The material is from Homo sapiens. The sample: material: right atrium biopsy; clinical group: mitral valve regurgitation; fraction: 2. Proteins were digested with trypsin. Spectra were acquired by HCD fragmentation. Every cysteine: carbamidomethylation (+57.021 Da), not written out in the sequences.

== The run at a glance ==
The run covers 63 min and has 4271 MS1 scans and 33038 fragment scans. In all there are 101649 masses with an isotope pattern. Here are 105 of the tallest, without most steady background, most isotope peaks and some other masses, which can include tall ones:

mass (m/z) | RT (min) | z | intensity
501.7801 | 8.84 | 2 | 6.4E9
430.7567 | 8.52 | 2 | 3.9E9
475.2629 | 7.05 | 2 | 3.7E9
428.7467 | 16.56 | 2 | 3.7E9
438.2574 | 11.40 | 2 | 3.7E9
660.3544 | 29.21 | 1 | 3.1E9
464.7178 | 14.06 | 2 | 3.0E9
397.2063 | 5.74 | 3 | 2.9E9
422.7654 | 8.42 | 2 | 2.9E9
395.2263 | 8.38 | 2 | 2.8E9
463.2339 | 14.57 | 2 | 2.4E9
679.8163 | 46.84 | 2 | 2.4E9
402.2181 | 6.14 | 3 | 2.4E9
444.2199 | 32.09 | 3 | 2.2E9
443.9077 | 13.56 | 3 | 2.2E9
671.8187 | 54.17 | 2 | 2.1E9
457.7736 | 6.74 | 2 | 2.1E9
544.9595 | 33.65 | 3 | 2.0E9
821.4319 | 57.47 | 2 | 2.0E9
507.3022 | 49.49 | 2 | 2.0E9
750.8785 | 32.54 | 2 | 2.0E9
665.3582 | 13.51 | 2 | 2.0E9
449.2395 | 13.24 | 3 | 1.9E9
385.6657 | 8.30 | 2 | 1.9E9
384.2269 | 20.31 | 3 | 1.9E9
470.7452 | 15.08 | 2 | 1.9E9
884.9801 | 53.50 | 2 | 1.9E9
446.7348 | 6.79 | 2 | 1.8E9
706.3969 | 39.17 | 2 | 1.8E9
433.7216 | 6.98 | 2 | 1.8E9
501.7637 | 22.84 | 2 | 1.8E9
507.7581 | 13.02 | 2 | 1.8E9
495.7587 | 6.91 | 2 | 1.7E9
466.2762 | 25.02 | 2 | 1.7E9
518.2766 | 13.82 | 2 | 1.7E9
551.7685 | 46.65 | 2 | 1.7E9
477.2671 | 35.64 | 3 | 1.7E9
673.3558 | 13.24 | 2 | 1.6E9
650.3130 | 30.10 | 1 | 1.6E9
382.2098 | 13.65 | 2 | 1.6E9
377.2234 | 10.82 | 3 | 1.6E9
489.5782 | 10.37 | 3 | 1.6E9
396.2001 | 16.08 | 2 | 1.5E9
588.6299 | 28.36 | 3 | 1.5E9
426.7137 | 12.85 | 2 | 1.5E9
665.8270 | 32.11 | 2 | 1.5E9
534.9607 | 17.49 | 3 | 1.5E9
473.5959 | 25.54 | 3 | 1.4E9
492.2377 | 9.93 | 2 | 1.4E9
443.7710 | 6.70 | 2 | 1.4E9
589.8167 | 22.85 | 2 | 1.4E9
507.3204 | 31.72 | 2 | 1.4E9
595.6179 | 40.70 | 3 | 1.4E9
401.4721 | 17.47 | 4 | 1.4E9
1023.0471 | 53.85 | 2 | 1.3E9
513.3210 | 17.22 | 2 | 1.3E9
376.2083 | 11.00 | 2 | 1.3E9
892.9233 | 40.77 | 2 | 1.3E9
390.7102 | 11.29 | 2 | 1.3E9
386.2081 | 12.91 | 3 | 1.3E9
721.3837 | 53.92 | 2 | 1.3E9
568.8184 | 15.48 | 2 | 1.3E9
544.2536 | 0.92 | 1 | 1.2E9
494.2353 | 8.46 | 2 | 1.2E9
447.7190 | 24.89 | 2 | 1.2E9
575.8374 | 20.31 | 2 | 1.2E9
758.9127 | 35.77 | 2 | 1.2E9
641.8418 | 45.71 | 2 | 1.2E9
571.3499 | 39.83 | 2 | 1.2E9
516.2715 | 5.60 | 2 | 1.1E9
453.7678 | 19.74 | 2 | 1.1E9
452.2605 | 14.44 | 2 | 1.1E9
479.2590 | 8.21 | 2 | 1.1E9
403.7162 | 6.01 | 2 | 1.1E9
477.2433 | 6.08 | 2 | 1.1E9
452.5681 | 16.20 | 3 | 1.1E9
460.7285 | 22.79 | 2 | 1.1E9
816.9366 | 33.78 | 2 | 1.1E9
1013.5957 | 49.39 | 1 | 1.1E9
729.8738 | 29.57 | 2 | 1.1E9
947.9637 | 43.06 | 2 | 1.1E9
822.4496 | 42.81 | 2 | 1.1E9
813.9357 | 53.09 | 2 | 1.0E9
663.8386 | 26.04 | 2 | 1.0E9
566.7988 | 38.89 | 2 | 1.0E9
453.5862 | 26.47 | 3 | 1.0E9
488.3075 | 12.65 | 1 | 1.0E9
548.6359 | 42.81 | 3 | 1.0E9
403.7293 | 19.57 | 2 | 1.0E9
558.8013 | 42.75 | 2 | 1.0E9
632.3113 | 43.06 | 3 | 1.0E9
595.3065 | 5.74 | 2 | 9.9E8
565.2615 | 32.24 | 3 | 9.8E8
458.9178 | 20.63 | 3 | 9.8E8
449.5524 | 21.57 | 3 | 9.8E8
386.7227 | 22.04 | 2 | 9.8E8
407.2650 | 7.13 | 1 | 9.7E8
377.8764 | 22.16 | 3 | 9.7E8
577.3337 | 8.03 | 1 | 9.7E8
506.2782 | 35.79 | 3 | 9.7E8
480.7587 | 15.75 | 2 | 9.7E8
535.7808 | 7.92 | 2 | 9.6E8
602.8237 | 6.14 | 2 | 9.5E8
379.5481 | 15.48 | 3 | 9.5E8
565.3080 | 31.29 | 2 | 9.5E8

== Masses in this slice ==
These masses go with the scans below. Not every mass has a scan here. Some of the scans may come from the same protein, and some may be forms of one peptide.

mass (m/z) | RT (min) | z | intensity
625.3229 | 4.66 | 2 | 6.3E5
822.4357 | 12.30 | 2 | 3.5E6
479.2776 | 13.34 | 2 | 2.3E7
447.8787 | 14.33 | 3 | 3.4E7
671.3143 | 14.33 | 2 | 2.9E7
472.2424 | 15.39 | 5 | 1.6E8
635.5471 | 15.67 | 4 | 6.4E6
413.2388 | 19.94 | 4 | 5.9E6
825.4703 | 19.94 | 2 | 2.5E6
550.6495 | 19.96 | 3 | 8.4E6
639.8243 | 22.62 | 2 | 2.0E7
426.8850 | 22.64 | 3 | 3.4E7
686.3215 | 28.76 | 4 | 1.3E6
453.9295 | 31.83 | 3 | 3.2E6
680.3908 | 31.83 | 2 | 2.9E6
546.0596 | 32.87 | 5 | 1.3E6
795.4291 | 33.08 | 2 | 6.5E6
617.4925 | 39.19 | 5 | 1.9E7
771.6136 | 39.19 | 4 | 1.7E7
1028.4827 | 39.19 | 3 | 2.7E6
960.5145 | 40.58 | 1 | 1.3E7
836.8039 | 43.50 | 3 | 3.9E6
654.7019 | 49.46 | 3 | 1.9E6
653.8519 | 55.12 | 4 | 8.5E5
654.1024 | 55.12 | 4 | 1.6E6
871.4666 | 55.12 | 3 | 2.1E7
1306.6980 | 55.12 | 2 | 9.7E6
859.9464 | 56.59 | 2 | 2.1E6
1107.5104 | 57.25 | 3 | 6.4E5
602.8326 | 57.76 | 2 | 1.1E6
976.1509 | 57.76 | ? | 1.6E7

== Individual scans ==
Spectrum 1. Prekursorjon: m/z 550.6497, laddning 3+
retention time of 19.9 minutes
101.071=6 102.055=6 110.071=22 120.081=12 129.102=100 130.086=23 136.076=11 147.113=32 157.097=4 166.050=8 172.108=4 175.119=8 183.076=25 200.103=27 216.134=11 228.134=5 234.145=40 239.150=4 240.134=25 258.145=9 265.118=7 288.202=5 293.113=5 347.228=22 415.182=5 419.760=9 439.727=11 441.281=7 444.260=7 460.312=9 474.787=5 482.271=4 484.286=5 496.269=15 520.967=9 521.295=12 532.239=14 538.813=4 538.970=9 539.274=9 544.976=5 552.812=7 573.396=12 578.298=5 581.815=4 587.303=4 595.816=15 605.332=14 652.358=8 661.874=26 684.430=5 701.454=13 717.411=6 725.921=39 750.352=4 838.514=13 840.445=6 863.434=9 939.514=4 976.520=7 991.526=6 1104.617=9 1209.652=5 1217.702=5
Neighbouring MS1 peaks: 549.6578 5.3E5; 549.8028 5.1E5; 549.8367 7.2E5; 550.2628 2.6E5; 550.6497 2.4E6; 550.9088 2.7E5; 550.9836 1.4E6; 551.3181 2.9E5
Fragment assignments:
* 147.11 = y(1)
* 234.15 = y(2)
* 347.23 = y(3)
* 460.31 = y(4)
* 573.40 = y(5)
* 701.45 = y(6)
* 838.51 = y(7)
* 419.76 = y(7)^2
* 1209.65 = y(10)
* 605.33 = y(10)^2
* 661.87 = y(11)^2
* 725.92 = y(12)^2
* 484.29 = y(12)^3
* 200.10 = b(2)
* 441.28 = b(4)
* 539.27 = b(9)^2
* 595.82 = b(10)^2
* 652.36 = b(11)^2
* 129.10 = y(1)-H2O
* 130.09 = y(1)-NH3
* 216.13 = y(2)-H2O
* 684.43 = y(6)-NH3
* 474.79 = y(8)-H2O^2
* 717.41 = y(12)-NH3^2
* 183.08 = b(2)-NH3
* 587.30 = b(10)-NH3^2
* 172.11 = a(2)
* 544.98 = precursor-NH3^3
* 228.13 = int. LN
* 101.07 = immonium Q
* 102.06 = immonium E
* 110.07 = immonium H
Proposed sequence: AQKLNEQHQLILSK
Probability: 99%

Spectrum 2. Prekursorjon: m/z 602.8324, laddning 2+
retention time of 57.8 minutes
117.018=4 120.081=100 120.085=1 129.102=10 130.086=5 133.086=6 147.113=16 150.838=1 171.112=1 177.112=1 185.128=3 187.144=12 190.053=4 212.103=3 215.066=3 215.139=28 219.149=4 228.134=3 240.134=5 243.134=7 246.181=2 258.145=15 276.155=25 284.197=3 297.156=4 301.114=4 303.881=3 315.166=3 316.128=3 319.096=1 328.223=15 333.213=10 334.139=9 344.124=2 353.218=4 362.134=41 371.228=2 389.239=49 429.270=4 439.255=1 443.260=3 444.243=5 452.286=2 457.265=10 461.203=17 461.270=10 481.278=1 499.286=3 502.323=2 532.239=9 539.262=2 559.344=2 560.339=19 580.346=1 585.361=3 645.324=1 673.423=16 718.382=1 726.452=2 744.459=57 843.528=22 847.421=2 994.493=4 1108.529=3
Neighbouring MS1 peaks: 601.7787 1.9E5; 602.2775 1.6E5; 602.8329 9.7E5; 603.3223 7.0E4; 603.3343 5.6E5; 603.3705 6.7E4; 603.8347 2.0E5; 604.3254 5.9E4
Fragment assignments:
* 147.11 = y(1)
* 246.18 = y(2)
* 333.21 = y(3)
* 461.27 = y(4)
* 560.34 = y(5)
* 673.42 = y(6)
* 744.46 = y(7)
* 843.53 = y(8)
* 215.07 = b(2)
* 362.13 = b(3)
* 461.20 = b(4)
* 532.24 = b(5)
* 645.32 = b(6)
* 129.10 = y(1)-H2O
* 130.09 = y(1)-NH3
* 443.26 = y(4)-H2O
* 444.24 = y(4)-NH3
* 726.45 = y(7)-H2O
* 344.12 = b(3)-H2O
* 334.14 = a(3)
* 171.11 = int. VA
* 185.13 = int. AI
* 228.13 = int. VQ
* 284.20 = int. VAI
* 297.16 = int. VQS-H2O
* 315.17 = int. VQS
* 120.08 = immonium F
Proposed sequence: (fo)-DAFVAIVQSVK
Probability: 90%

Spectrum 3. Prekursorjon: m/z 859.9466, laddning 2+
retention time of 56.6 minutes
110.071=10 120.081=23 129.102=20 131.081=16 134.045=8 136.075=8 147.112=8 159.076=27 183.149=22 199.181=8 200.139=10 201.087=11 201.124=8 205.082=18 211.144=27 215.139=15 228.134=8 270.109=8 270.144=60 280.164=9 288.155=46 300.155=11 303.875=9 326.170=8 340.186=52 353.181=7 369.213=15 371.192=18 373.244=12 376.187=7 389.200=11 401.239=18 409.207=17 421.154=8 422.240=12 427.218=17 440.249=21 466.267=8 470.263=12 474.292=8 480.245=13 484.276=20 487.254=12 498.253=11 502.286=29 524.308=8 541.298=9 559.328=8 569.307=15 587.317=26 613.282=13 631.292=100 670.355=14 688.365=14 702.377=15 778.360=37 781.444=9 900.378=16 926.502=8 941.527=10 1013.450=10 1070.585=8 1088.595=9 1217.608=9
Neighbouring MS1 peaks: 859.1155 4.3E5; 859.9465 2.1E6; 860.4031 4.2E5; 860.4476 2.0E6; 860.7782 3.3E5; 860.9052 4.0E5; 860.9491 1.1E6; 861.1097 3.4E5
Fragment assignments:
* 134.05 = y(1)
* 205.08 = y(2)
* 421.15 = y(4)
* 631.29 = y(6)
* 778.36 = y(7)
* 1217.61 = y(12)
* 288.16 = b(3)
* 401.24 = b(4)
* 502.29 = b(5)
* 941.53 = b(10)
* 1088.60 = b(11)
* 613.28 = y(6)-H2O
* 270.14 = b(3)-H2O
* 484.28 = b(5)-H2O
* 781.44 = b(8)-H2O
* 1070.59 = b(11)-H2O
* 373.24 = a(4)
* 474.29 = a(5)
* 300.16 = int. TPT
* 340.19 = int. PLE
* 369.21 = int. PTVA
* 427.22 = int. PLES
* 440.25 = int. PTVAA
* 487.25 = int. FPLE
* 498.25 = int. PLESA
* 587.32 = int. PTVAAF
* 120.08 = immonium F
Proposed sequence: SSLITPTVAAFPLESAD
Probability: 99%

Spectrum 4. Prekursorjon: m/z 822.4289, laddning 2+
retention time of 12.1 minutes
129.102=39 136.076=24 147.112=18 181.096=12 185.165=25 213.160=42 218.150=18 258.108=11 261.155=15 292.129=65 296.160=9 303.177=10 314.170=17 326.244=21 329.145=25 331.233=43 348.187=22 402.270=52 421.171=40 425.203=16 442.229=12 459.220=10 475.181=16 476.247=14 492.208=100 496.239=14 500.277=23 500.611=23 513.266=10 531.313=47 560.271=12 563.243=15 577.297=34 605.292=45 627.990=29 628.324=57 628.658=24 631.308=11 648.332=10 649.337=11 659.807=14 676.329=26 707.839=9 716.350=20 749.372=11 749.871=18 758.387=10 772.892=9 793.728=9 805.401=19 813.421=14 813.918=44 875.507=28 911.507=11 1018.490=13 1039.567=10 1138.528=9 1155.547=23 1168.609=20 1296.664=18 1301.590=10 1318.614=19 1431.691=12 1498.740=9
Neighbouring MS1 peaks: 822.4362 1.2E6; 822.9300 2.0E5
Fragment assignments:
* 147.11 = y(1)
* 261.16 = y(2)
* 348.19 = y(3)
* 476.25 = y(4)
* 605.29 = y(5)
* 1018.49 = y(8)
* 1155.55 = y(9)
* 1318.61 = y(10)
* 659.81 = y(10)^2
* 1431.69 = y(11)
* 716.35 = y(11)^2
* 772.89 = y(12)^2
* 213.16 = b(2)
* 326.24 = b(3)
* 911.51 = b(7)
* 1039.57 = b(8)
* 1168.61 = b(9)
* 1296.66 = b(10)
* 749.37 = b(12)^2
* 129.10 = y(1)-H2O
* 459.22 = y(4)-NH3
* 1138.53 = y(9)-NH3
* 1301.59 = y(10)-NH3
* 707.84 = y(11)-NH3^2
* 185.17 = a(2)
* 813.42 = precursor-H2O^2
* 813.92 = precursor-NH3^2
* 136.08 = immonium Y
* 749.87 = b(12)^2 M+1
Proposed sequence: VLLYHREQEQSNK
Probability: 99%

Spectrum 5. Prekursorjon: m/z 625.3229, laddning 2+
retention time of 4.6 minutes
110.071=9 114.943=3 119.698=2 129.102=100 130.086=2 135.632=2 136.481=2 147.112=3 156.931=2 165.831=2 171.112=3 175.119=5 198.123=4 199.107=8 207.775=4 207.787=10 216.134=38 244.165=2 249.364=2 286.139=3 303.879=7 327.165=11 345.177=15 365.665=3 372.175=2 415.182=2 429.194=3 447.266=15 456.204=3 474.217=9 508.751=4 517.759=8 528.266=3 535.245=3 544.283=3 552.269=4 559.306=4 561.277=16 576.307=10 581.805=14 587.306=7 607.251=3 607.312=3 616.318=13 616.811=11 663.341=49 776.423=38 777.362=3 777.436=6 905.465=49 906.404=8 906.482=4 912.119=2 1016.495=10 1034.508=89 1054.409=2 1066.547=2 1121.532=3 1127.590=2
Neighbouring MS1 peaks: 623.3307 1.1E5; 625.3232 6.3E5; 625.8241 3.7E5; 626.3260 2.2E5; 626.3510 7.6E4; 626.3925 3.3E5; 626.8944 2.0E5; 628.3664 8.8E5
Fragment assignments:
* 147.11 = y(1)
* 447.27 = y(4)
* 576.31 = y(5)
* 663.34 = y(6)
* 776.42 = y(7)
* 905.47 = y(8)
* 1034.51 = y(9)
* 517.76 = y(9)^2
* 581.81 = y(10)^2
* 216.13 = b(2)
* 345.18 = b(3)
* 474.22 = b(4)
* 587.31 = b(5)
* 552.27 = b(10)^2
* 129.10 = y(1)-H2O
* 130.09 = y(1)-NH3
* 1016.50 = y(9)-H2O
* 508.75 = y(9)-H2O^2
* 198.12 = b(2)-H2O
* 199.11 = b(2)-NH3
* 327.17 = b(3)-H2O
* 456.20 = b(4)-H2O
* 559.31 = a(5)
* 616.32 = precursor-H2O^2
* 616.81 = precursor-NH3^2
* 372.18 = int. EEL
Proposed sequence: SKEELSEGSRK
Probability: 99%

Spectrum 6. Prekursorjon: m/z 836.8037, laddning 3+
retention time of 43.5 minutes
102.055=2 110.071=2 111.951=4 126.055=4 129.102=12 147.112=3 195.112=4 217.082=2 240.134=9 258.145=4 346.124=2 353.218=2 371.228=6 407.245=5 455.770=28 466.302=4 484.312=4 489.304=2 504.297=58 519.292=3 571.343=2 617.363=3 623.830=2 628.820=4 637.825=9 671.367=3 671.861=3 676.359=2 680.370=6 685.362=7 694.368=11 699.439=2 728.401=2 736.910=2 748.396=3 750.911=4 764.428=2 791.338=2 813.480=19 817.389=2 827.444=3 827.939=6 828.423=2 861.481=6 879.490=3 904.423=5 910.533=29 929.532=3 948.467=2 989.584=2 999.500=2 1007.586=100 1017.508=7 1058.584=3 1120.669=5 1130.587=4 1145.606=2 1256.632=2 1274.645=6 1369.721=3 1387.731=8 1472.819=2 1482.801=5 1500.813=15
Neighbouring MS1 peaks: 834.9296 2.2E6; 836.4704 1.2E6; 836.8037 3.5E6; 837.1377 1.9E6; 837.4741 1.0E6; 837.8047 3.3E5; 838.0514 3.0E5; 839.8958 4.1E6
Fragment assignments:
* 147.11 = y(1)
* 489.30 = y(4)
* 617.36 = y(5)
* 813.48 = y(7)
* 407.25 = y(7)^2
* 910.53 = y(8)
* 455.77 = y(8)^2
* 1007.59 = y(9)
* 504.30 = y(9)^2
* 1120.67 = y(10)
* 258.15 = b(2)
* 371.23 = b(3)
* 484.31 = b(4)
* 571.34 = b(5)
* 699.44 = b(6)
* 929.53 = b(8)
* 1145.61 = b(10)
* 1274.65 = b(11)
* 637.83 = b(11)^2
* 1387.73 = b(12)
* 694.37 = b(12)^2
* 1500.81 = b(13)
* 750.91 = b(13)^2
* 129.10 = y(1)-H2O
* 989.58 = y(9)-H2O
* 240.13 = b(2)-H2O
* 353.22 = b(3)-H2O
* 466.30 = b(4)-H2O
* 1256.63 = b(11)-H2O
* 628.82 = b(11)-H2O^2
* 1369.72 = b(12)-H2O
* 685.36 = b(12)-H2O^2
* 1482.80 = b(13)-H2O
* 102.06 = a(1)
* 1472.82 = a(13)
* 195.11 = int. PP
* 217.08 = int. SE
* 346.12 = int. SEE
* 519.29 = int. PPPVQ
Proposed sequence: EKLLSKETSEELLPPPVQTQIK at M+1
Probability: 99%

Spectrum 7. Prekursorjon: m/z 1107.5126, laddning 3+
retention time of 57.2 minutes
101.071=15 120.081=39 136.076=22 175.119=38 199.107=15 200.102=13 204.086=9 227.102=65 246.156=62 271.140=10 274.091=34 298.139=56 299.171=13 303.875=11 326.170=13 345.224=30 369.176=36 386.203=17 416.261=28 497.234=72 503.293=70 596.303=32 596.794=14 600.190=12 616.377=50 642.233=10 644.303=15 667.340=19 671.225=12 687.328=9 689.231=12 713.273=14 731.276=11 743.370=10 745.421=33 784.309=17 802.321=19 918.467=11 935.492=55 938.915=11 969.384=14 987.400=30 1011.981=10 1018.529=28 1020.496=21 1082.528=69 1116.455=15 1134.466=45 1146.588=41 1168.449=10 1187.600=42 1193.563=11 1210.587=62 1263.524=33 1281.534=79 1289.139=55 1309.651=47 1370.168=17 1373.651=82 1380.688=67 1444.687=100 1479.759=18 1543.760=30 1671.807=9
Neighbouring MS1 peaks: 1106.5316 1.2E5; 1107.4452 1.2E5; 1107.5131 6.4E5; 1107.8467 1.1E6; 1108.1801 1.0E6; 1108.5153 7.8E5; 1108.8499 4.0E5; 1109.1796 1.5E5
Fragment assignments:
* 175.12 = y(1)
* 246.16 = y(2)
* 345.22 = y(3)
* 416.26 = y(4)
* 503.29 = y(5)
* 616.38 = y(6)
* 745.42 = y(7)
* 935.49 = y(8)
* 1082.53 = y(9)
* 1210.59 = y(10)
* 1373.65 = y(11)
* 687.33 = y(11)^2
* 1444.69 = y(12)
* 1543.76 = y(13)
* 1671.81 = y(14)
* 1020.50 = y(18)^2
* 802.32 = b(9)
* 987.40 = b(11)
* 1134.47 = b(12)
* 1281.53 = b(13)
* 918.47 = y(8)-NH3
* 1018.53 = y(9)-CH4SO
* 1146.59 = y(10)-CH4SO
* 1193.56 = y(10)-NH3
* 596.79 = y(10)-H2O^2
* 1309.65 = y(11)-CH4SO
* 1380.69 = y(12)-CH4SO
* 1479.76 = y(13)-CH4SO
* 1011.98 = y(18)-NH3^2
* 642.23 = b(7)-H2O
* 713.27 = b(8)-H2O
* 784.31 = b(9)-H2O
* 969.38 = b(11)-H2O
* 1116.46 = b(12)-H2O
* 1263.52 = b(13)-H2O
* 199.11 = int. PE-CO
* 200.10 = int. AQ
* 227.10 = int. PE
* 271.14 = int. AAQ
* 298.14 = int. PEA
* 299.17 = int. AQV
* 369.18 = int. PEAA
* 497.23 = int. PEAAQ
* 596.30 = int. PEAAQV
* 101.07 = immonium Q
* 120.08 = immonium F
* 136.08 = immonium Y
Proposed sequence: LSGGDDDAAGQFFPEAAQVAYQM(ox)W(kyn)ELSAVAR
Probability: 90%

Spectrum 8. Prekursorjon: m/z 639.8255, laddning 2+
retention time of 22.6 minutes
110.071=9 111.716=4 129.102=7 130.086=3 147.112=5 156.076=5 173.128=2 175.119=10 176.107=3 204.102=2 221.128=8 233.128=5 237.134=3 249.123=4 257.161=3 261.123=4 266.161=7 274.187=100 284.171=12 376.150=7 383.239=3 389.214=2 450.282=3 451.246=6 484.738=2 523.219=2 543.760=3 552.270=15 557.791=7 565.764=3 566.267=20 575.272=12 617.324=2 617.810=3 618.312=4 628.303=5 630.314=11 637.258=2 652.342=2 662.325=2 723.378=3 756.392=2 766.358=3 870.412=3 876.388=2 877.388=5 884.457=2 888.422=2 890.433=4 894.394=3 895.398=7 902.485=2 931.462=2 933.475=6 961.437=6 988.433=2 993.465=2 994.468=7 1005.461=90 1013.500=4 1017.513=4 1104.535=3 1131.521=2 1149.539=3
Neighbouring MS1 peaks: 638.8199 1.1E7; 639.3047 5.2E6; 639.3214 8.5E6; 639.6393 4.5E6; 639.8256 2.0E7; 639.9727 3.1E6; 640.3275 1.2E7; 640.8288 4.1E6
Fragment assignments:
* 175.12 = y(1)
* 274.19 = y(2)
* 389.21 = y(3)
* 617.32 = y(5)
* 451.25 = y(7)^2
* 249.12 = b(2)
* 662.33 = b(5)
* 890.43 = b(7)
* 1005.46 = b(8)
* 1104.54 = b(9)
* 257.16 = y(2)-NH3
* 756.39 = y(6)-NH3
* 884.46 = y(7)-NH3
* 1013.50 = y(8)-NH3
* 988.43 = b(8)-NH3
* 543.76 = b(9)-H2O^2
* 221.13 = a(2)
Proposed sequence: TFEQRVEDVR
Probability: 99%

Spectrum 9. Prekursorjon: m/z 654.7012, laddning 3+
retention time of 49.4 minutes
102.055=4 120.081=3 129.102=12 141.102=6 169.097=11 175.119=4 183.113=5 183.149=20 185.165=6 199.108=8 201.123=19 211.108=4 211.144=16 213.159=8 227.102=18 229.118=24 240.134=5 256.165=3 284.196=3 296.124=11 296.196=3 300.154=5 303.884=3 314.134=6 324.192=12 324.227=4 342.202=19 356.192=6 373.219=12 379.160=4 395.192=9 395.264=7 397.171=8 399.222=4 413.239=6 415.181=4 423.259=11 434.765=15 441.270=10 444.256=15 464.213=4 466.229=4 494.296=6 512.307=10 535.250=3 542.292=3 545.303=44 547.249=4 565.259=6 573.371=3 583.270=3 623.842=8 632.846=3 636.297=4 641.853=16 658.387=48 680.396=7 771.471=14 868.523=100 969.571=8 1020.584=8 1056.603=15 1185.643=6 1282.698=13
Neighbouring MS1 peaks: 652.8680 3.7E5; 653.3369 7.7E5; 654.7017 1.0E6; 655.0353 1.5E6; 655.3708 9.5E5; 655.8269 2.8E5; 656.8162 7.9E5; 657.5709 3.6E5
Fragment assignments:
* 175.12 = y(1)
* 373.22 = y(3)
* 444.26 = y(4)
* 545.30 = y(5)
* 658.39 = y(6)
* 771.47 = y(7)
* 868.52 = y(8)
* 434.77 = y(8)^2
* 969.57 = y(9)
* 1056.60 = y(10)
* 1185.64 = y(11)
* 1282.70 = y(12)
* 641.85 = y(12)^2
* 229.12 = b(2)
* 342.20 = b(3)
* 441.27 = b(4)
* 512.31 = b(5)
* 680.40 = b(7)
* 356.19 = y(3)-NH3
* 632.85 = y(12)-H2O^2
* 211.11 = b(2)-H2O
* 324.19 = b(3)-H2O
* 423.26 = b(4)-H2O
* 494.30 = b(5)-H2O
* 102.06 = a(1)
* 201.12 = a(2)
* 141.10 = int. AP-CO
* 169.10 = int. AP
* 183.15 = int. PI-CO
* 185.17 = int. VL-CO
* 199.11 = int. TP
* 211.14 = int. PI
* 213.16 = int. VL
* 227.10 = int. PE
* 240.13 = int. APA
* 284.20 = int. LVA
* 296.12 = int. PES-H2O
* 314.13 = int. PES
* 324.23 = int. PII
* 395.19 = int. PAPE
* 399.22 = int. STPI
* 415.18 = int. PEST
* 583.27 = int. PAPEST
Proposed sequence: EVLVAPAPESTPIITAPTR
Probability: 99%

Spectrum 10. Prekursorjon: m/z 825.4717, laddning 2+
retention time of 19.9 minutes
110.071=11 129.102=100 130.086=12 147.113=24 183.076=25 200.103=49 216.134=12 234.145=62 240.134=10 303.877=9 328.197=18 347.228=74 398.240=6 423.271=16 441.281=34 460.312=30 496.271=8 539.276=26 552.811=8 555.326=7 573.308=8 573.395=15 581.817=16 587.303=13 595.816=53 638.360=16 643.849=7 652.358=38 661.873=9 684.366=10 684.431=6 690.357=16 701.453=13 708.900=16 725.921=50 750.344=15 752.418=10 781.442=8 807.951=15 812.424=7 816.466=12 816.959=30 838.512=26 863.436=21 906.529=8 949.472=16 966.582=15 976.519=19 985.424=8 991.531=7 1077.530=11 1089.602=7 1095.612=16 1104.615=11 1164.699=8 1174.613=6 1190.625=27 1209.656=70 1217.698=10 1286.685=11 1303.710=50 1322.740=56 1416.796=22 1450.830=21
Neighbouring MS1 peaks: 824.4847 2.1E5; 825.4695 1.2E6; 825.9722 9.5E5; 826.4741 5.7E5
Same neutral mass as scan 1, in a different charge state and at about the same time. Recurring here: scan 1's y(3), y(4), y(5), y(6), y(7), y(10), y(11)^2 and y(12)^2.
Fragment assignments:
* 147.11 = y(1)
* 234.15 = y(2)
* 347.23 = y(3)
* 460.31 = y(4)
* 573.40 = y(5)
* 701.45 = y(6)
* 838.51 = y(7)
* 1095.61 = y(9)
* 1209.66 = y(10)
* 1322.74 = y(11)
* 661.87 = y(11)^2
* 1450.83 = y(12)
* 725.92 = y(12)^2
* 200.10 = b(2)
* 328.20 = b(3)
* 441.28 = b(4)
* 555.33 = b(5)
* 684.37 = b(6)
* 812.42 = b(7)
* 539.28 = b(9)^2
* 1190.63 = b(10)
* 595.82 = b(10)^2
* 1303.71 = b(11)
* 652.36 = b(11)^2
* 1416.80 = b(12)
* 708.90 = b(12)^2
* 752.42 = b(13)^2
* 129.10 = y(1)-H2O
* 130.09 = y(1)-NH3
* 216.13 = y(2)-H2O
* 684.43 = y(6)-NH3
* 781.44 = y(13)-NH3^2
* 183.08 = b(2)-NH3
* 423.27 = b(4)-H2O
* 587.30 = b(10)-NH3^2
* 1286.69 = b(11)-NH3
* 643.85 = b(11)-NH3^2
* 816.47 = precursor-H2O^2
* 816.96 = precursor-NH3^2
* 110.07 = immonium H
Proposed sequence: AQKLNEQHQLILSK
Probability: 99%

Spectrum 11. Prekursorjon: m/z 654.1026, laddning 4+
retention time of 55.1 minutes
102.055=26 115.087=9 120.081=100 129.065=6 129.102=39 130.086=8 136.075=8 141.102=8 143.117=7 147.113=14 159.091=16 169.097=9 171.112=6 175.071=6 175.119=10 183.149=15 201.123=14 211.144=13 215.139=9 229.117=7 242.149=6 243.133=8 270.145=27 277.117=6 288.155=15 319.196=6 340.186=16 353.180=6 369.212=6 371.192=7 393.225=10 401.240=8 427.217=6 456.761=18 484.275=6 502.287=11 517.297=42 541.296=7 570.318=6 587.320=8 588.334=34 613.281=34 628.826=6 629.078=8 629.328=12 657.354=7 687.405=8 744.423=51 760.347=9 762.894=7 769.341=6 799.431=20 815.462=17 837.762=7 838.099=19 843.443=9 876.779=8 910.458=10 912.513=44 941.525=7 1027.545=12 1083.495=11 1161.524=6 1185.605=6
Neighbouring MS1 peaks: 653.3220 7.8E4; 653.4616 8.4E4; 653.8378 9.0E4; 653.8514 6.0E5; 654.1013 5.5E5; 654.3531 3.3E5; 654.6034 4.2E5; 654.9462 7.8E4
Fragment assignments:
* 147.11 = y(1)
* 319.20 = y(3)
* 517.30 = y(5)
* 588.33 = y(6)
* 687.41 = y(7)
* 744.42 = y(8)
* 815.46 = y(9)
* 912.51 = y(10)
* 456.76 = y(10)^2
* 1027.55 = y(11)
* 1185.61 = y(13)
* 762.89 = y(16)^2
* 175.07 = b(2)
* 288.16 = b(3)
* 401.24 = b(4)
* 502.29 = b(5)
* 941.53 = b(10)
* 129.10 = y(1)-H2O
* 130.09 = y(1)-NH3
* 201.12 = y(2)-NH3
* 570.32 = y(6)-H2O
* 270.15 = b(3)-H2O
* 484.28 = b(5)-H2O
* 129.07 = int. AG
* 141.10 = int. PA-CO
* 143.12 = int. VA-CO
* 169.10 = int. PA
* 171.11 = int. VA
* 183.15 = int. PL-CO
* 211.14 = int. PL
* 215.14 = int. IT
* 242.15 = int. VAA
* 243.13 = int. LE
* 340.19 = int. PLE
* 369.21 = int. PTVA
* 371.19 = int. APTT
* 427.22 = int. PLES
* 587.32 = int. PTVAAF
* 613.28 = int. PLESAD
* 102.06 = immonium E
* 120.08 = immonium F
Proposed sequence: SSLITPTVAAFPLESADPAGVAPTTAK at M+1
Probability: 99%

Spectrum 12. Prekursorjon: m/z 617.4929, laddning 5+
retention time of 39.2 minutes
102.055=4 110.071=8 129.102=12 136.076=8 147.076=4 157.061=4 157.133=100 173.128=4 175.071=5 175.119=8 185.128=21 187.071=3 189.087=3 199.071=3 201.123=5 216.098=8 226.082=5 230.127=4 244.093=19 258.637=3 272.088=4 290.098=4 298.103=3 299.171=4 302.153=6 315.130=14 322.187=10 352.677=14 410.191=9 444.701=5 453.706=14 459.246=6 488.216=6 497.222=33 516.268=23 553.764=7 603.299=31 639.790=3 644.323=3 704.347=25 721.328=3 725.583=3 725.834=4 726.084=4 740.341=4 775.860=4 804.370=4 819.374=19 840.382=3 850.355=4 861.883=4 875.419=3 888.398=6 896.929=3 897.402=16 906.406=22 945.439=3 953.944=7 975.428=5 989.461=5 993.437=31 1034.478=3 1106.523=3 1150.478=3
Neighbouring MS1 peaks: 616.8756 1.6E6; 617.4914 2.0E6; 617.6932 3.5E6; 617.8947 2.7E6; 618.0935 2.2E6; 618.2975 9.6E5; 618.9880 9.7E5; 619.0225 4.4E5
Fragment assignments:
* 175.12 = y(1)
* 322.19 = y(2)
* 459.25 = y(3)
* 230.13 = y(3)^2
* 516.27 = y(4)
* 258.64 = y(4)^2
* 603.30 = y(5)
* 302.15 = y(5)^2
* 704.35 = y(6)
* 352.68 = y(6)^2
* 819.37 = y(7)
* 410.19 = y(7)^2
* 906.41 = y(8)
* 453.71 = y(8)^2
* 993.44 = y(9)
* 497.22 = y(9)^2
* 1106.52 = y(10)
* 553.76 = y(10)^2
* 875.42 = y(16)^2
* 185.13 = b(2)
* 299.17 = b(3)
* 1034.48 = b(9)
* 953.94 = b(16)^2
* 989.46 = b(17)^2
* 888.40 = y(8)-H2O
* 444.70 = y(8)-H2O^2
* 975.43 = y(9)-H2O
* 488.22 = y(9)-H2O^2
* 945.44 = b(16)-NH3^2
* 157.13 = a(2)
* 147.08 = int. SS-CO
* 157.06 = int. SS-H2O
* 173.13 = int. SL-CO
* 175.07 = int. SS
* 187.07 = int. DA
* 189.09 = int. TS
* 201.12 = int. SL
* 216.10 = int. NE-CO
* 226.08 = int. NE-H2O
* 244.09 = int. NE
* 272.09 = int. SSD-H2O
* 290.10 = int. SSD
* 315.13 = int. NEA
* 102.06 = immonium E
* 110.07 = immonium H
* 136.08 = immonium Y
Proposed sequence: AINEAYKEDYHKSLEDALSSDTSGHFR
Probability: 99%

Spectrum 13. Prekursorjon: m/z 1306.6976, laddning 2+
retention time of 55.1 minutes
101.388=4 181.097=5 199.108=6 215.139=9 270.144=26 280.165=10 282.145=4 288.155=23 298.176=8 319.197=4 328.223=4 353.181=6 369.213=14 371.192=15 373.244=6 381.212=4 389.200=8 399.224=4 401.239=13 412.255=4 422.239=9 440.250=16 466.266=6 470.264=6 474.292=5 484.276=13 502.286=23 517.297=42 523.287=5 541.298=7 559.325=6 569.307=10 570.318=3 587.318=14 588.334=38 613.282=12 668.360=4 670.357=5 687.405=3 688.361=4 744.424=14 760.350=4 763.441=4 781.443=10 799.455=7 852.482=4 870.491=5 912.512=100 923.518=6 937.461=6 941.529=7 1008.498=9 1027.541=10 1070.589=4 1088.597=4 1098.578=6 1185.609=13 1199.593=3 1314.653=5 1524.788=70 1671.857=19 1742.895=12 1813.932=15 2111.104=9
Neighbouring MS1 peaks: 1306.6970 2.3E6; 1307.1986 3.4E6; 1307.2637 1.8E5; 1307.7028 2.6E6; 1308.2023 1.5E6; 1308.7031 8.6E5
Relative to scan 3, the neutral mass is about 893.50 Da heavier. Recurring here: scan 3's b(3), b(4), b(5), b(10) and b(11). Moved by the same mass: scan 3's y(1) to 1027.54 (y(11) here), y(2) to 1098.58 (y(12) here), y(4) to 1314.65 (y(14) here), y(6) to 1524.79 (y(16) here), y(7) to 1671.86 (y(17) here).
Fragment assignments:
* 319.20 = y(3)
* 517.30 = y(5)
* 588.33 = y(6)
* 687.41 = y(7)
* 744.42 = y(8)
* 912.51 = y(10)
* 1027.54 = y(11)
* 1098.58 = y(12)
* 1185.61 = y(13)
* 1314.65 = y(14)
* 1524.79 = y(16)
* 1671.86 = y(17)
* 1742.90 = y(18)
* 1813.93 = y(19)
* 2111.10 = y(22)
* 288.16 = b(3)
* 401.24 = b(4)
* 502.29 = b(5)
* 799.46 = b(8)
* 870.49 = b(9)
* 941.53 = b(10)
* 1088.60 = b(11)
* 570.32 = y(6)-H2O
* 270.14 = b(3)-H2O
* 484.28 = b(5)-H2O
* 781.44 = b(8)-H2O
* 852.48 = b(9)-H2O
* 923.52 = b(10)-H2O
* 1070.59 = b(11)-H2O
* 373.24 = a(4)
* 474.29 = a(5)
* 181.10 = int. TP-H2O
* 199.11 = int. TP
* 215.14 = int. IT
* 280.17 = int. PTV-H2O
* 298.18 = int. PTV
* 328.22 = int. LIT
* 369.21 = int. PTVA
* 371.19 = int. APTT
* 399.22 = int. TPTV
* 440.25 = int. PTVAA
* 587.32 = int. PTVAAF
* 613.28 = int. PLESAD
Proposed sequence: SSLITPTVAAFPLESADPAGVAPTTAK
Probability: 99%

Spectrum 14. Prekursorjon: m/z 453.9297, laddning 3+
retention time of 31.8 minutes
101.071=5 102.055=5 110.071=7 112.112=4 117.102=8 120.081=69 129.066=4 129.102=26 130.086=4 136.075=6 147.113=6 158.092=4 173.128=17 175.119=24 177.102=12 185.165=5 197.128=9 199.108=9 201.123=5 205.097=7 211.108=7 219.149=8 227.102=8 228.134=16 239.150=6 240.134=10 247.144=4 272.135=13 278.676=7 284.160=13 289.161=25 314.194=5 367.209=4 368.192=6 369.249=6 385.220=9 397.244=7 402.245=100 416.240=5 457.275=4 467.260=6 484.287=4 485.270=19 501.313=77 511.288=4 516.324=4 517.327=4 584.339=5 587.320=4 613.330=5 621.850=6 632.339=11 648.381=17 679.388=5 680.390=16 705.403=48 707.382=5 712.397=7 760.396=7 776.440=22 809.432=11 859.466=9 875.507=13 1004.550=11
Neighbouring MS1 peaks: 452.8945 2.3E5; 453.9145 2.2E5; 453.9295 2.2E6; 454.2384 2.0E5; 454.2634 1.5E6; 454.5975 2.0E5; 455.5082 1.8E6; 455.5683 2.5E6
Fragment assignments:
* 175.12 = y(1)
* 289.16 = y(2)
* 402.25 = y(3)
* 501.31 = y(4)
* 648.38 = y(5)
* 705.40 = y(6)
* 776.44 = y(7)
* 875.51 = y(8)
* 1004.55 = y(9)
* 228.13 = b(2)
* 485.27 = b(4)
* 584.34 = b(5)
* 712.40 = b(7)
* 859.47 = b(8)
* 158.09 = y(1)-NH3
* 272.14 = y(2)-NH3
* 385.22 = y(3)-NH3
* 484.29 = y(4)-NH3
* 621.85 = y(11)-H2O^2
* 211.11 = b(2)-NH3
* 467.26 = b(4)-H2O
* 284.16 = b(5)-NH3^2
* 457.28 = a(4)
* 680.39 = precursor^2
* 129.07 = int. AG
* 177.10 = int. GF-CO
* 205.10 = int. GF
* 219.15 = int. FV-CO
* 247.14 = int. FV
* 101.07 = immonium Q
* 102.06 = immonium E
* 120.08 = immonium F
Proposed sequence: VQKEVAGFVLNR
Probability: 99%

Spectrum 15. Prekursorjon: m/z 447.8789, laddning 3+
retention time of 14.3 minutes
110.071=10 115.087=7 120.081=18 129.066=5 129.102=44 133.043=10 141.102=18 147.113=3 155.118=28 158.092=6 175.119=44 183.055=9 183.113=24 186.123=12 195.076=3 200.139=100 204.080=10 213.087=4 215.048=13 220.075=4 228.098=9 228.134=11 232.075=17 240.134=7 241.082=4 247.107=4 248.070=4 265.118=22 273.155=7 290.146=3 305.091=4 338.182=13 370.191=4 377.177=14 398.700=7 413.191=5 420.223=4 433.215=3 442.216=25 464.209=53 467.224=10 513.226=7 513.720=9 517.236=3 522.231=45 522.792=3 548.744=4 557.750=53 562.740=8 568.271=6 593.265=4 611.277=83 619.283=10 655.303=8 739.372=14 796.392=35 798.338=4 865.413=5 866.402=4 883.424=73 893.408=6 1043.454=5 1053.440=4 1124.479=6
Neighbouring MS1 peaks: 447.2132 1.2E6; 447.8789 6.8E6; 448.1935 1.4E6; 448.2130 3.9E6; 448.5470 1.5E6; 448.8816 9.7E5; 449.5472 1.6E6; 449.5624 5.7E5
Fragment assignments:
* 175.12 = y(1)
* 290.15 = y(2)
* 377.18 = y(3)
* 464.21 = y(4)
* 611.28 = y(5)
* 739.37 = y(6)
* 370.19 = y(6)^2
* 796.39 = y(7)
* 398.70 = y(7)^2
* 883.42 = y(8)
* 442.22 = y(8)^2
* 1043.45 = y(9)
* 522.23 = y(9)^2
* 557.75 = y(10)^2
* 228.13 = b(2)
* 158.09 = y(1)-NH3
* 593.27 = y(5)-H2O
* 865.41 = y(8)-H2O
* 866.40 = y(8)-NH3
* 433.22 = y(8)-H2O^2
* 513.23 = y(9)-H2O^2
* 513.72 = y(9)-NH3^2
* 548.74 = y(10)-H2O^2
* 200.14 = a(2)
* 186.12 = int. GK
* 204.08 = int. AC-CO
* 220.08 = int. CS-CO
* 232.08 = int. AC
* 248.07 = int. CS
* 273.16 = int. SGK
* 305.09 = int. CSG
* 420.22 = int. SGKF
* 120.08 = immonium F
* 133.04 = immonium C(cam)
Proposed sequence: NIACSGKFSSDR
Probability: 99%

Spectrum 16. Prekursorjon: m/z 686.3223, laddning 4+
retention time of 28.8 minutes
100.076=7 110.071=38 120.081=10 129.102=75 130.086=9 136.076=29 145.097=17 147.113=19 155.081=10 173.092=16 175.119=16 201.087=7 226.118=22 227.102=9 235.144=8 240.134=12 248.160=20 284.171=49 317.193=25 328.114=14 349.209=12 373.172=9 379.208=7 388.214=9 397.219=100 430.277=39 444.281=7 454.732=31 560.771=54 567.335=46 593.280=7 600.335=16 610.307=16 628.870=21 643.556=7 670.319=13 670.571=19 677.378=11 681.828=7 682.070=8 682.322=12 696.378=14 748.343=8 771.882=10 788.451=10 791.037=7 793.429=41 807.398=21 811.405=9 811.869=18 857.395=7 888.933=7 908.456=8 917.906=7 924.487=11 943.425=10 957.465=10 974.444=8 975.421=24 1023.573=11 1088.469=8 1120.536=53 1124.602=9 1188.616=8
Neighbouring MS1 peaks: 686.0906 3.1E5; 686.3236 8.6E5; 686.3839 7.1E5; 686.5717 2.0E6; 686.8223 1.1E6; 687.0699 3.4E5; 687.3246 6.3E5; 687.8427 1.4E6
Fragment assignments:
* 175.12 = y(1)
* 317.19 = y(3)
* 430.28 = y(4)
* 567.34 = y(5)
* 284.17 = y(5)^2
* 696.38 = y(6)
* 793.43 = y(7)
* 397.22 = y(7)^2
* 908.46 = y(8)
* 454.73 = y(8)^2
* 1120.54 = y(10)
* 560.77 = y(10)^2
* 610.31 = y(11)^2
* 857.40 = y(22)^3
* 173.09 = b(2)
* 373.17 = b(4)
* 600.34 = b(6)
* 957.47 = b(9)
* 811.87 = b(14)^2
* 917.91 = b(16)^2
* 975.42 = b(17)^2
* 1088.47 = b(19)^2
* 388.21 = y(7)-H2O^2
* 155.08 = b(2)-H2O
* 226.12 = b(3)-H2O
* 145.10 = a(2)
* 670.32 = precursor-CH4SO^4
* 682.07 = precursor-NH3^4
* 201.09 = int. AE
* 227.10 = int. PE
* 328.11 = int. PDD
* 110.07 = immonium H
* 670.57 = precursor-CH4SO^4 M+1
* 682.32 = precursor-NH3^4 M+1
Proposed sequence: ATAEKVNQDM(ox)CMKVPDDPEHLAAR
Probability: 55%
Other candidates: ATAEKVNQDMCM(ox)KVPDDPEHLAAR - 45%
Too few site-determining ions to place the modification firmly.
Likely interfering peptide: DRQSPINIVTTK/2 at m/z 686.38, with y(1) 147.11, y(2) 248.16, y(3) 349.21, b(7) 811.41, b(8) 924.49, b(10) 1124.60

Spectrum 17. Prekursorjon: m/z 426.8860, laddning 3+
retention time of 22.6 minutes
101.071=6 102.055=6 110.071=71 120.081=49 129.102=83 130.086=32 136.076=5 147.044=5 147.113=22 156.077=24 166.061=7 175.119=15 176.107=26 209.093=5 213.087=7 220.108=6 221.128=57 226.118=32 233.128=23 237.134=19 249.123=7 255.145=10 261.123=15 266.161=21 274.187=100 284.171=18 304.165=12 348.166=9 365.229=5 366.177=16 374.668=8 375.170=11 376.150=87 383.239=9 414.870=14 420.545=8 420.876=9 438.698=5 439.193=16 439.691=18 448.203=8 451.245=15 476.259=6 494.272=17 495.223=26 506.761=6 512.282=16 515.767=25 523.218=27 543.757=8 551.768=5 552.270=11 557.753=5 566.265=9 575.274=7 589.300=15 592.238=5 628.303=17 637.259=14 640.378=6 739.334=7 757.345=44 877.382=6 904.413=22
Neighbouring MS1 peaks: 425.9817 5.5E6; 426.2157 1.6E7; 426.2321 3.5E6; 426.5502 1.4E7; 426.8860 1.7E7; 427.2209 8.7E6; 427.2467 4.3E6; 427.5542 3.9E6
Same neutral mass as scan 8, at another charge and at about the same time. Recurring here: scan 8's b(2), y(1), y(2) and y(7)^2.
Fragment assignments:
* 175.12 = y(1)
* 274.19 = y(2)
* 451.25 = y(7)^2
* 515.77 = y(8)^2
* 589.30 = y(9)^2
* 249.12 = b(2)
* 506.76 = y(8)-H2O^2
* 221.13 = a(2)
* 101.07 = immonium Q
* 102.06 = immonium E
* 120.08 = immonium F
Proposed sequence: TFEQRVEDVR
Probability: 99%

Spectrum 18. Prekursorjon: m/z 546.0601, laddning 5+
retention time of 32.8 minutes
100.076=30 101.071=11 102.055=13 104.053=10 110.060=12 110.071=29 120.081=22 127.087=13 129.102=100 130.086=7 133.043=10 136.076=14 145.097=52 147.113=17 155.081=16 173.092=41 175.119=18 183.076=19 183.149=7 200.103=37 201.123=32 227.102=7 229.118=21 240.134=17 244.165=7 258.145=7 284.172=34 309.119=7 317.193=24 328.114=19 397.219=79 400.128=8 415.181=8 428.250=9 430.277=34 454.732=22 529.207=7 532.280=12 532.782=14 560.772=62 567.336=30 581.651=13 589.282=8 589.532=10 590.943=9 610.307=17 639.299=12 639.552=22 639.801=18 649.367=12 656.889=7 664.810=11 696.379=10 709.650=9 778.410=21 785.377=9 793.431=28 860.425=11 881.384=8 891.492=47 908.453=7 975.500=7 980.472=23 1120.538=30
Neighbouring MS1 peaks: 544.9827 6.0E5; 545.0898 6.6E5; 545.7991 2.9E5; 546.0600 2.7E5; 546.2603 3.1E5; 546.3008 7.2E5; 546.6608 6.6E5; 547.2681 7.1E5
Fragment assignments:
* 175.12 = y(1)
* 317.19 = y(3)
* 430.28 = y(4)
* 567.34 = y(5)
* 284.17 = y(5)^2
* 696.38 = y(6)
* 793.43 = y(7)
* 397.22 = y(7)^2
* 908.45 = y(8)
* 454.73 = y(8)^2
* 1120.54 = y(10)
* 560.77 = y(10)^2
* 610.31 = y(11)^2
* 709.65 = y(18)^3
* 785.38 = y(20)^3
* 173.09 = b(2)
* 155.08 = b(2)-H2O
* 145.10 = a(2)
* 227.10 = int. PE
* 240.13 = int. EK-H2O
* 258.15 = int. EK
* 328.11 = int. PDD
* 428.25 = int. AEKV
* 101.07 = immonium Q
* 102.06 = immonium E
* 104.05 = immonium M
* 110.07 = immonium H
* 133.04 = immonium C(cam)
Proposed sequence: ATAEKVNQDMCMKVPDDPEHLAAR
Probability: 99%

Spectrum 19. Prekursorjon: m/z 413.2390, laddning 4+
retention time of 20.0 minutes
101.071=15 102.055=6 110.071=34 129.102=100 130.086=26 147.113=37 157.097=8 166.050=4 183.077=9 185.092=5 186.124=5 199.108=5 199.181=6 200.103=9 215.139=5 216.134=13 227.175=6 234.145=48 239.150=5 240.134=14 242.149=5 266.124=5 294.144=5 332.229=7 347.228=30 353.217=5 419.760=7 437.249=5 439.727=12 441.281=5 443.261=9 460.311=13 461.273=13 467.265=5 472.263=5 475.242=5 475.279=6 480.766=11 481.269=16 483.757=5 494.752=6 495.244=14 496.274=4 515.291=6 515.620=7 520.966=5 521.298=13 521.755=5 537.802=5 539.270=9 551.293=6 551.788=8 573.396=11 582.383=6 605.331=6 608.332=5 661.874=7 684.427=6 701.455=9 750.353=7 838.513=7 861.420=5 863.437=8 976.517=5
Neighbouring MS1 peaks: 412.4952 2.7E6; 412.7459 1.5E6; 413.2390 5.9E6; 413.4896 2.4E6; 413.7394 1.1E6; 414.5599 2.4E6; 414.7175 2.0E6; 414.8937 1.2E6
Same neutral mass as scan 1, at another charge and at about the same time. Shared peaks include scan 1's y(3), y(4), y(5), y(6), y(7), y(7)^2, y(10)^2 and y(11)^2.
Fragment assignments:
* 147.11 = y(1)
* 234.15 = y(2)
* 347.23 = y(3)
* 460.31 = y(4)
* 573.40 = y(5)
* 701.46 = y(6)
* 838.51 = y(7)
* 419.76 = y(7)^2
* 605.33 = y(10)^2
* 661.87 = y(11)^2
* 200.10 = b(2)
* 441.28 = b(4)
* 475.24 = b(8)^2
* 539.27 = b(9)^2
* 129.10 = y(1)-H2O
* 130.09 = y(1)-NH3
* 216.13 = y(2)-H2O
* 684.43 = y(6)-NH3
* 475.28 = y(8)-NH3^2
* 183.08 = b(2)-NH3
* 199.18 = int. LI-CO
* 227.18 = int. LI
* 242.15 = int. QL
* 266.12 = int. QH
* 101.07 = immonium Q
* 102.06 = immonium E
* 110.07 = immonium H
Proposed sequence: AQKLNEQHQLILSK
Probability: 99%

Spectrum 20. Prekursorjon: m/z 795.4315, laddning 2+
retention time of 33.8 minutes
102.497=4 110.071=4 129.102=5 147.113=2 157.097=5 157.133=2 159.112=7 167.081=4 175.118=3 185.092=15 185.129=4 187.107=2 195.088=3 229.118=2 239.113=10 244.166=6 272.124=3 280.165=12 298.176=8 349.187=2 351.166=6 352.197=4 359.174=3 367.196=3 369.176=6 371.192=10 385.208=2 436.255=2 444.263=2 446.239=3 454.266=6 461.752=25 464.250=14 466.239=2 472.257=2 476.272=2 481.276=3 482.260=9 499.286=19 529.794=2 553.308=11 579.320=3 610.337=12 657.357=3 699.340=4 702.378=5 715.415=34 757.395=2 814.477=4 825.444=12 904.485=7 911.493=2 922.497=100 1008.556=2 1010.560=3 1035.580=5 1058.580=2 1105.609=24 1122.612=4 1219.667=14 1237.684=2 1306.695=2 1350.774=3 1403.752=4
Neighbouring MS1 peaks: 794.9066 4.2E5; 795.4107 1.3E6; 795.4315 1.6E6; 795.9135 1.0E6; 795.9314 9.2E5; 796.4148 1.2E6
Fragment assignments:
* 147.11 = y(1)
* 499.29 = y(5)
* 657.36 = y(7)
* 825.44 = y(9)
* 922.50 = y(10)
* 461.75 = y(10)^2
* 1035.58 = y(11)
* 1122.61 = y(12)
* 1219.67 = y(13)
* 610.34 = y(13)^2
* 1306.70 = y(14)
* 1403.75 = y(15)
* 702.38 = y(15)^2
* 187.11 = b(2)
* 371.19 = b(4)
* 129.10 = y(1)-H2O
* 385.21 = y(4)-NH3
* 481.28 = y(5)-H2O
* 482.26 = y(5)-NH3
* 904.49 = y(10)-H2O
* 159.11 = a(2)
* 157.10 = int. PS-CO
* 167.08 = int. PS-H2O
* 185.09 = int. PS
* 272.12 = int. SPS
* 280.17 = int. PSL-H2O
* 298.18 = int. PSL
* 369.18 = int. PSPS
Proposed sequence: SVPSPSLPPAGTPPGTK
Probability: 99%

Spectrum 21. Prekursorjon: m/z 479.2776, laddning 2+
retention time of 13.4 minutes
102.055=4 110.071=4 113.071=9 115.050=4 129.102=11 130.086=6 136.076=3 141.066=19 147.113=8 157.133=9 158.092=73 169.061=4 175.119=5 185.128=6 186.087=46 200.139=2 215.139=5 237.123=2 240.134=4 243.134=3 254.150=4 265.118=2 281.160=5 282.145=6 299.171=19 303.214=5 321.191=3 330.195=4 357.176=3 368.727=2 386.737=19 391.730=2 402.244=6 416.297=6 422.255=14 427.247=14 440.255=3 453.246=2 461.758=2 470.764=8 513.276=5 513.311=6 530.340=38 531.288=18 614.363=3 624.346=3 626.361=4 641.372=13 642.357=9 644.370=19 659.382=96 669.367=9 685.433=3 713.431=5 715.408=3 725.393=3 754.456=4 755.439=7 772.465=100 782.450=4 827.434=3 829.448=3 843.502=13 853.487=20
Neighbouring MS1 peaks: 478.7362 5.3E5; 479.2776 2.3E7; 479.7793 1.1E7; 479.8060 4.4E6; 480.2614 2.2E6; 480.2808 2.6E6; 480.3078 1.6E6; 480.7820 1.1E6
Fragment assignments:
* 147.11 = y(1)
* 303.21 = y(2)
* 416.30 = y(3)
* 530.34 = y(4)
* 659.38 = y(5)
* 330.20 = y(5)^2
* 772.47 = y(6)
* 386.74 = y(6)^2
* 843.50 = y(7)
* 422.26 = y(7)^2
* 186.09 = b(2)
* 299.17 = b(3)
* 129.10 = y(1)-H2O
* 130.09 = y(1)-NH3
* 513.31 = y(4)-NH3
* 641.37 = y(5)-H2O
* 642.36 = y(5)-NH3
* 321.19 = y(5)-H2O^2
* 754.46 = y(6)-H2O
* 755.44 = y(6)-NH3
* 169.06 = b(2)-NH3
* 281.16 = b(3)-H2O
* 282.15 = b(3)-NH3
* 158.09 = a(2)
* 470.76 = precursor-NH3^2
* 157.13 = int. AL-CO
* 185.13 = int. AL
* 215.14 = int. LE-CO
* 243.13 = int. LE
* 357.18 = int. LEN
* 513.28 = int. ENIR
* 102.06 = immonium E
Proposed sequence: NALENIRK
Probability: 99%

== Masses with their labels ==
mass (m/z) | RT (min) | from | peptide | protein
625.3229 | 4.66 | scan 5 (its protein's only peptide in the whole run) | SKEELSEGSRK | TMEM38A (rests on one peptide)
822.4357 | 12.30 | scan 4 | VLLYHREQEQSNK | MMAA
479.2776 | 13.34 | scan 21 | NALENIRK | CRYL1
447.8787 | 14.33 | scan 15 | NIACSGKFSSDR | PYGB
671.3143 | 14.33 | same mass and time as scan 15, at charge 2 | NIACSGKFSSDR | PYGB
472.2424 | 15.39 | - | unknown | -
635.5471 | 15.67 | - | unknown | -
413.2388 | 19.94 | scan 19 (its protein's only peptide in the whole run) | AQKLNEQHQLILSK | SMAP1 (rests on one peptide)
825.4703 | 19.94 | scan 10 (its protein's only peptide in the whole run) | AQKLNEQHQLILSK | SMAP1 (rests on one peptide)
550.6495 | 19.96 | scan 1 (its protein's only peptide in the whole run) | AQKLNEQHQLILSK | SMAP1 (rests on one peptide)
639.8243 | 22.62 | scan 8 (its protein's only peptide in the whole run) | TFEQRVEDVR | MAP1LC3B2 (or a close relative) (rests on one peptide)
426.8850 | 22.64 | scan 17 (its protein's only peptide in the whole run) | TFEQRVEDVR | MAP1LC3B2 (or a close relative) (rests on one peptide)
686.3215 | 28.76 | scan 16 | ATAEKVNQDM(ox)CMKVPDDPEHLAAR (site uncertain) | CRYL1
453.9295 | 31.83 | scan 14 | VQKEVAGFVLNR | CRYL1
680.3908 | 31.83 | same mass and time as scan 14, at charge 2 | VQKEVAGFVLNR | CRYL1
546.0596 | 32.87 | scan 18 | ATAEKVNQDMCMKVPDDPEHLAAR | CRYL1
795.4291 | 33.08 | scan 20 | SVPSPSLPPAGTPPGTK | NACA
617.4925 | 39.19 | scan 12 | AINEAYKEDYHKSLEDALSSDTSGHFR | ANXA6
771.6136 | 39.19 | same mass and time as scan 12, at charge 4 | AINEAYKEDYHKSLEDALSSDTSGHFR | ANXA6
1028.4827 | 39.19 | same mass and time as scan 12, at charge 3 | AINEAYKEDYHKSLEDALSSDTSGHFR | ANXA6
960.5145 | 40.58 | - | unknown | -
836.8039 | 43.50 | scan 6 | EKLLSKETSEELLPPPVQTQIK at M+1 | NDUFAF2
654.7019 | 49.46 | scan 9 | EVLVAPAPESTPIITAPTR | NACA
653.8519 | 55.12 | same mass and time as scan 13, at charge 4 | SSLITPTVAAFPLESADPAGVAPTTAK | NACA
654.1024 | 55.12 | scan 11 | SSLITPTVAAFPLESADPAGVAPTTAK at M+1 | NACA
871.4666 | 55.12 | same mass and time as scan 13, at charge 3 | SSLITPTVAAFPLESADPAGVAPTTAK | NACA
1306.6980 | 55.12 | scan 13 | SSLITPTVAAFPLESADPAGVAPTTAK | NACA
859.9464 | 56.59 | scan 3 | SSLITPTVAAFPLESAD | NACA
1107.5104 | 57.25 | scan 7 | LSGGDDDAAGQFFPEAAQVAYQM(ox)W(kyn)ELSAVAR | ANXA6
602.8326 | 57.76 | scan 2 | (fo)-DAFVAIVQSVK | ANXA6
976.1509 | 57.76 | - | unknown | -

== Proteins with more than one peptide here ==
- Scans 2, 7 and 12: 3 peptides of Annexin A6 (ANXA6, P08133). These scans cover residues 320-350, 472-498 and 588-598 of its 673 residues.
- Scans 3, 9, 11, 13 and 20: 4 peptides of Nascent polypeptide-associated complex subunit alpha, muscle-specific form (NACA, E9PAV3). These scans cover residues 638-664, 733-749 and 1683-1701 of its 2078 residues.
- Scans 14, 16, 18 and 21: 3 peptides of Lambda-crystallin homolog (CRYL1, Q9Y2S2). These scans cover residues 44-51, 186-197 and 275-298 of its 319 residues.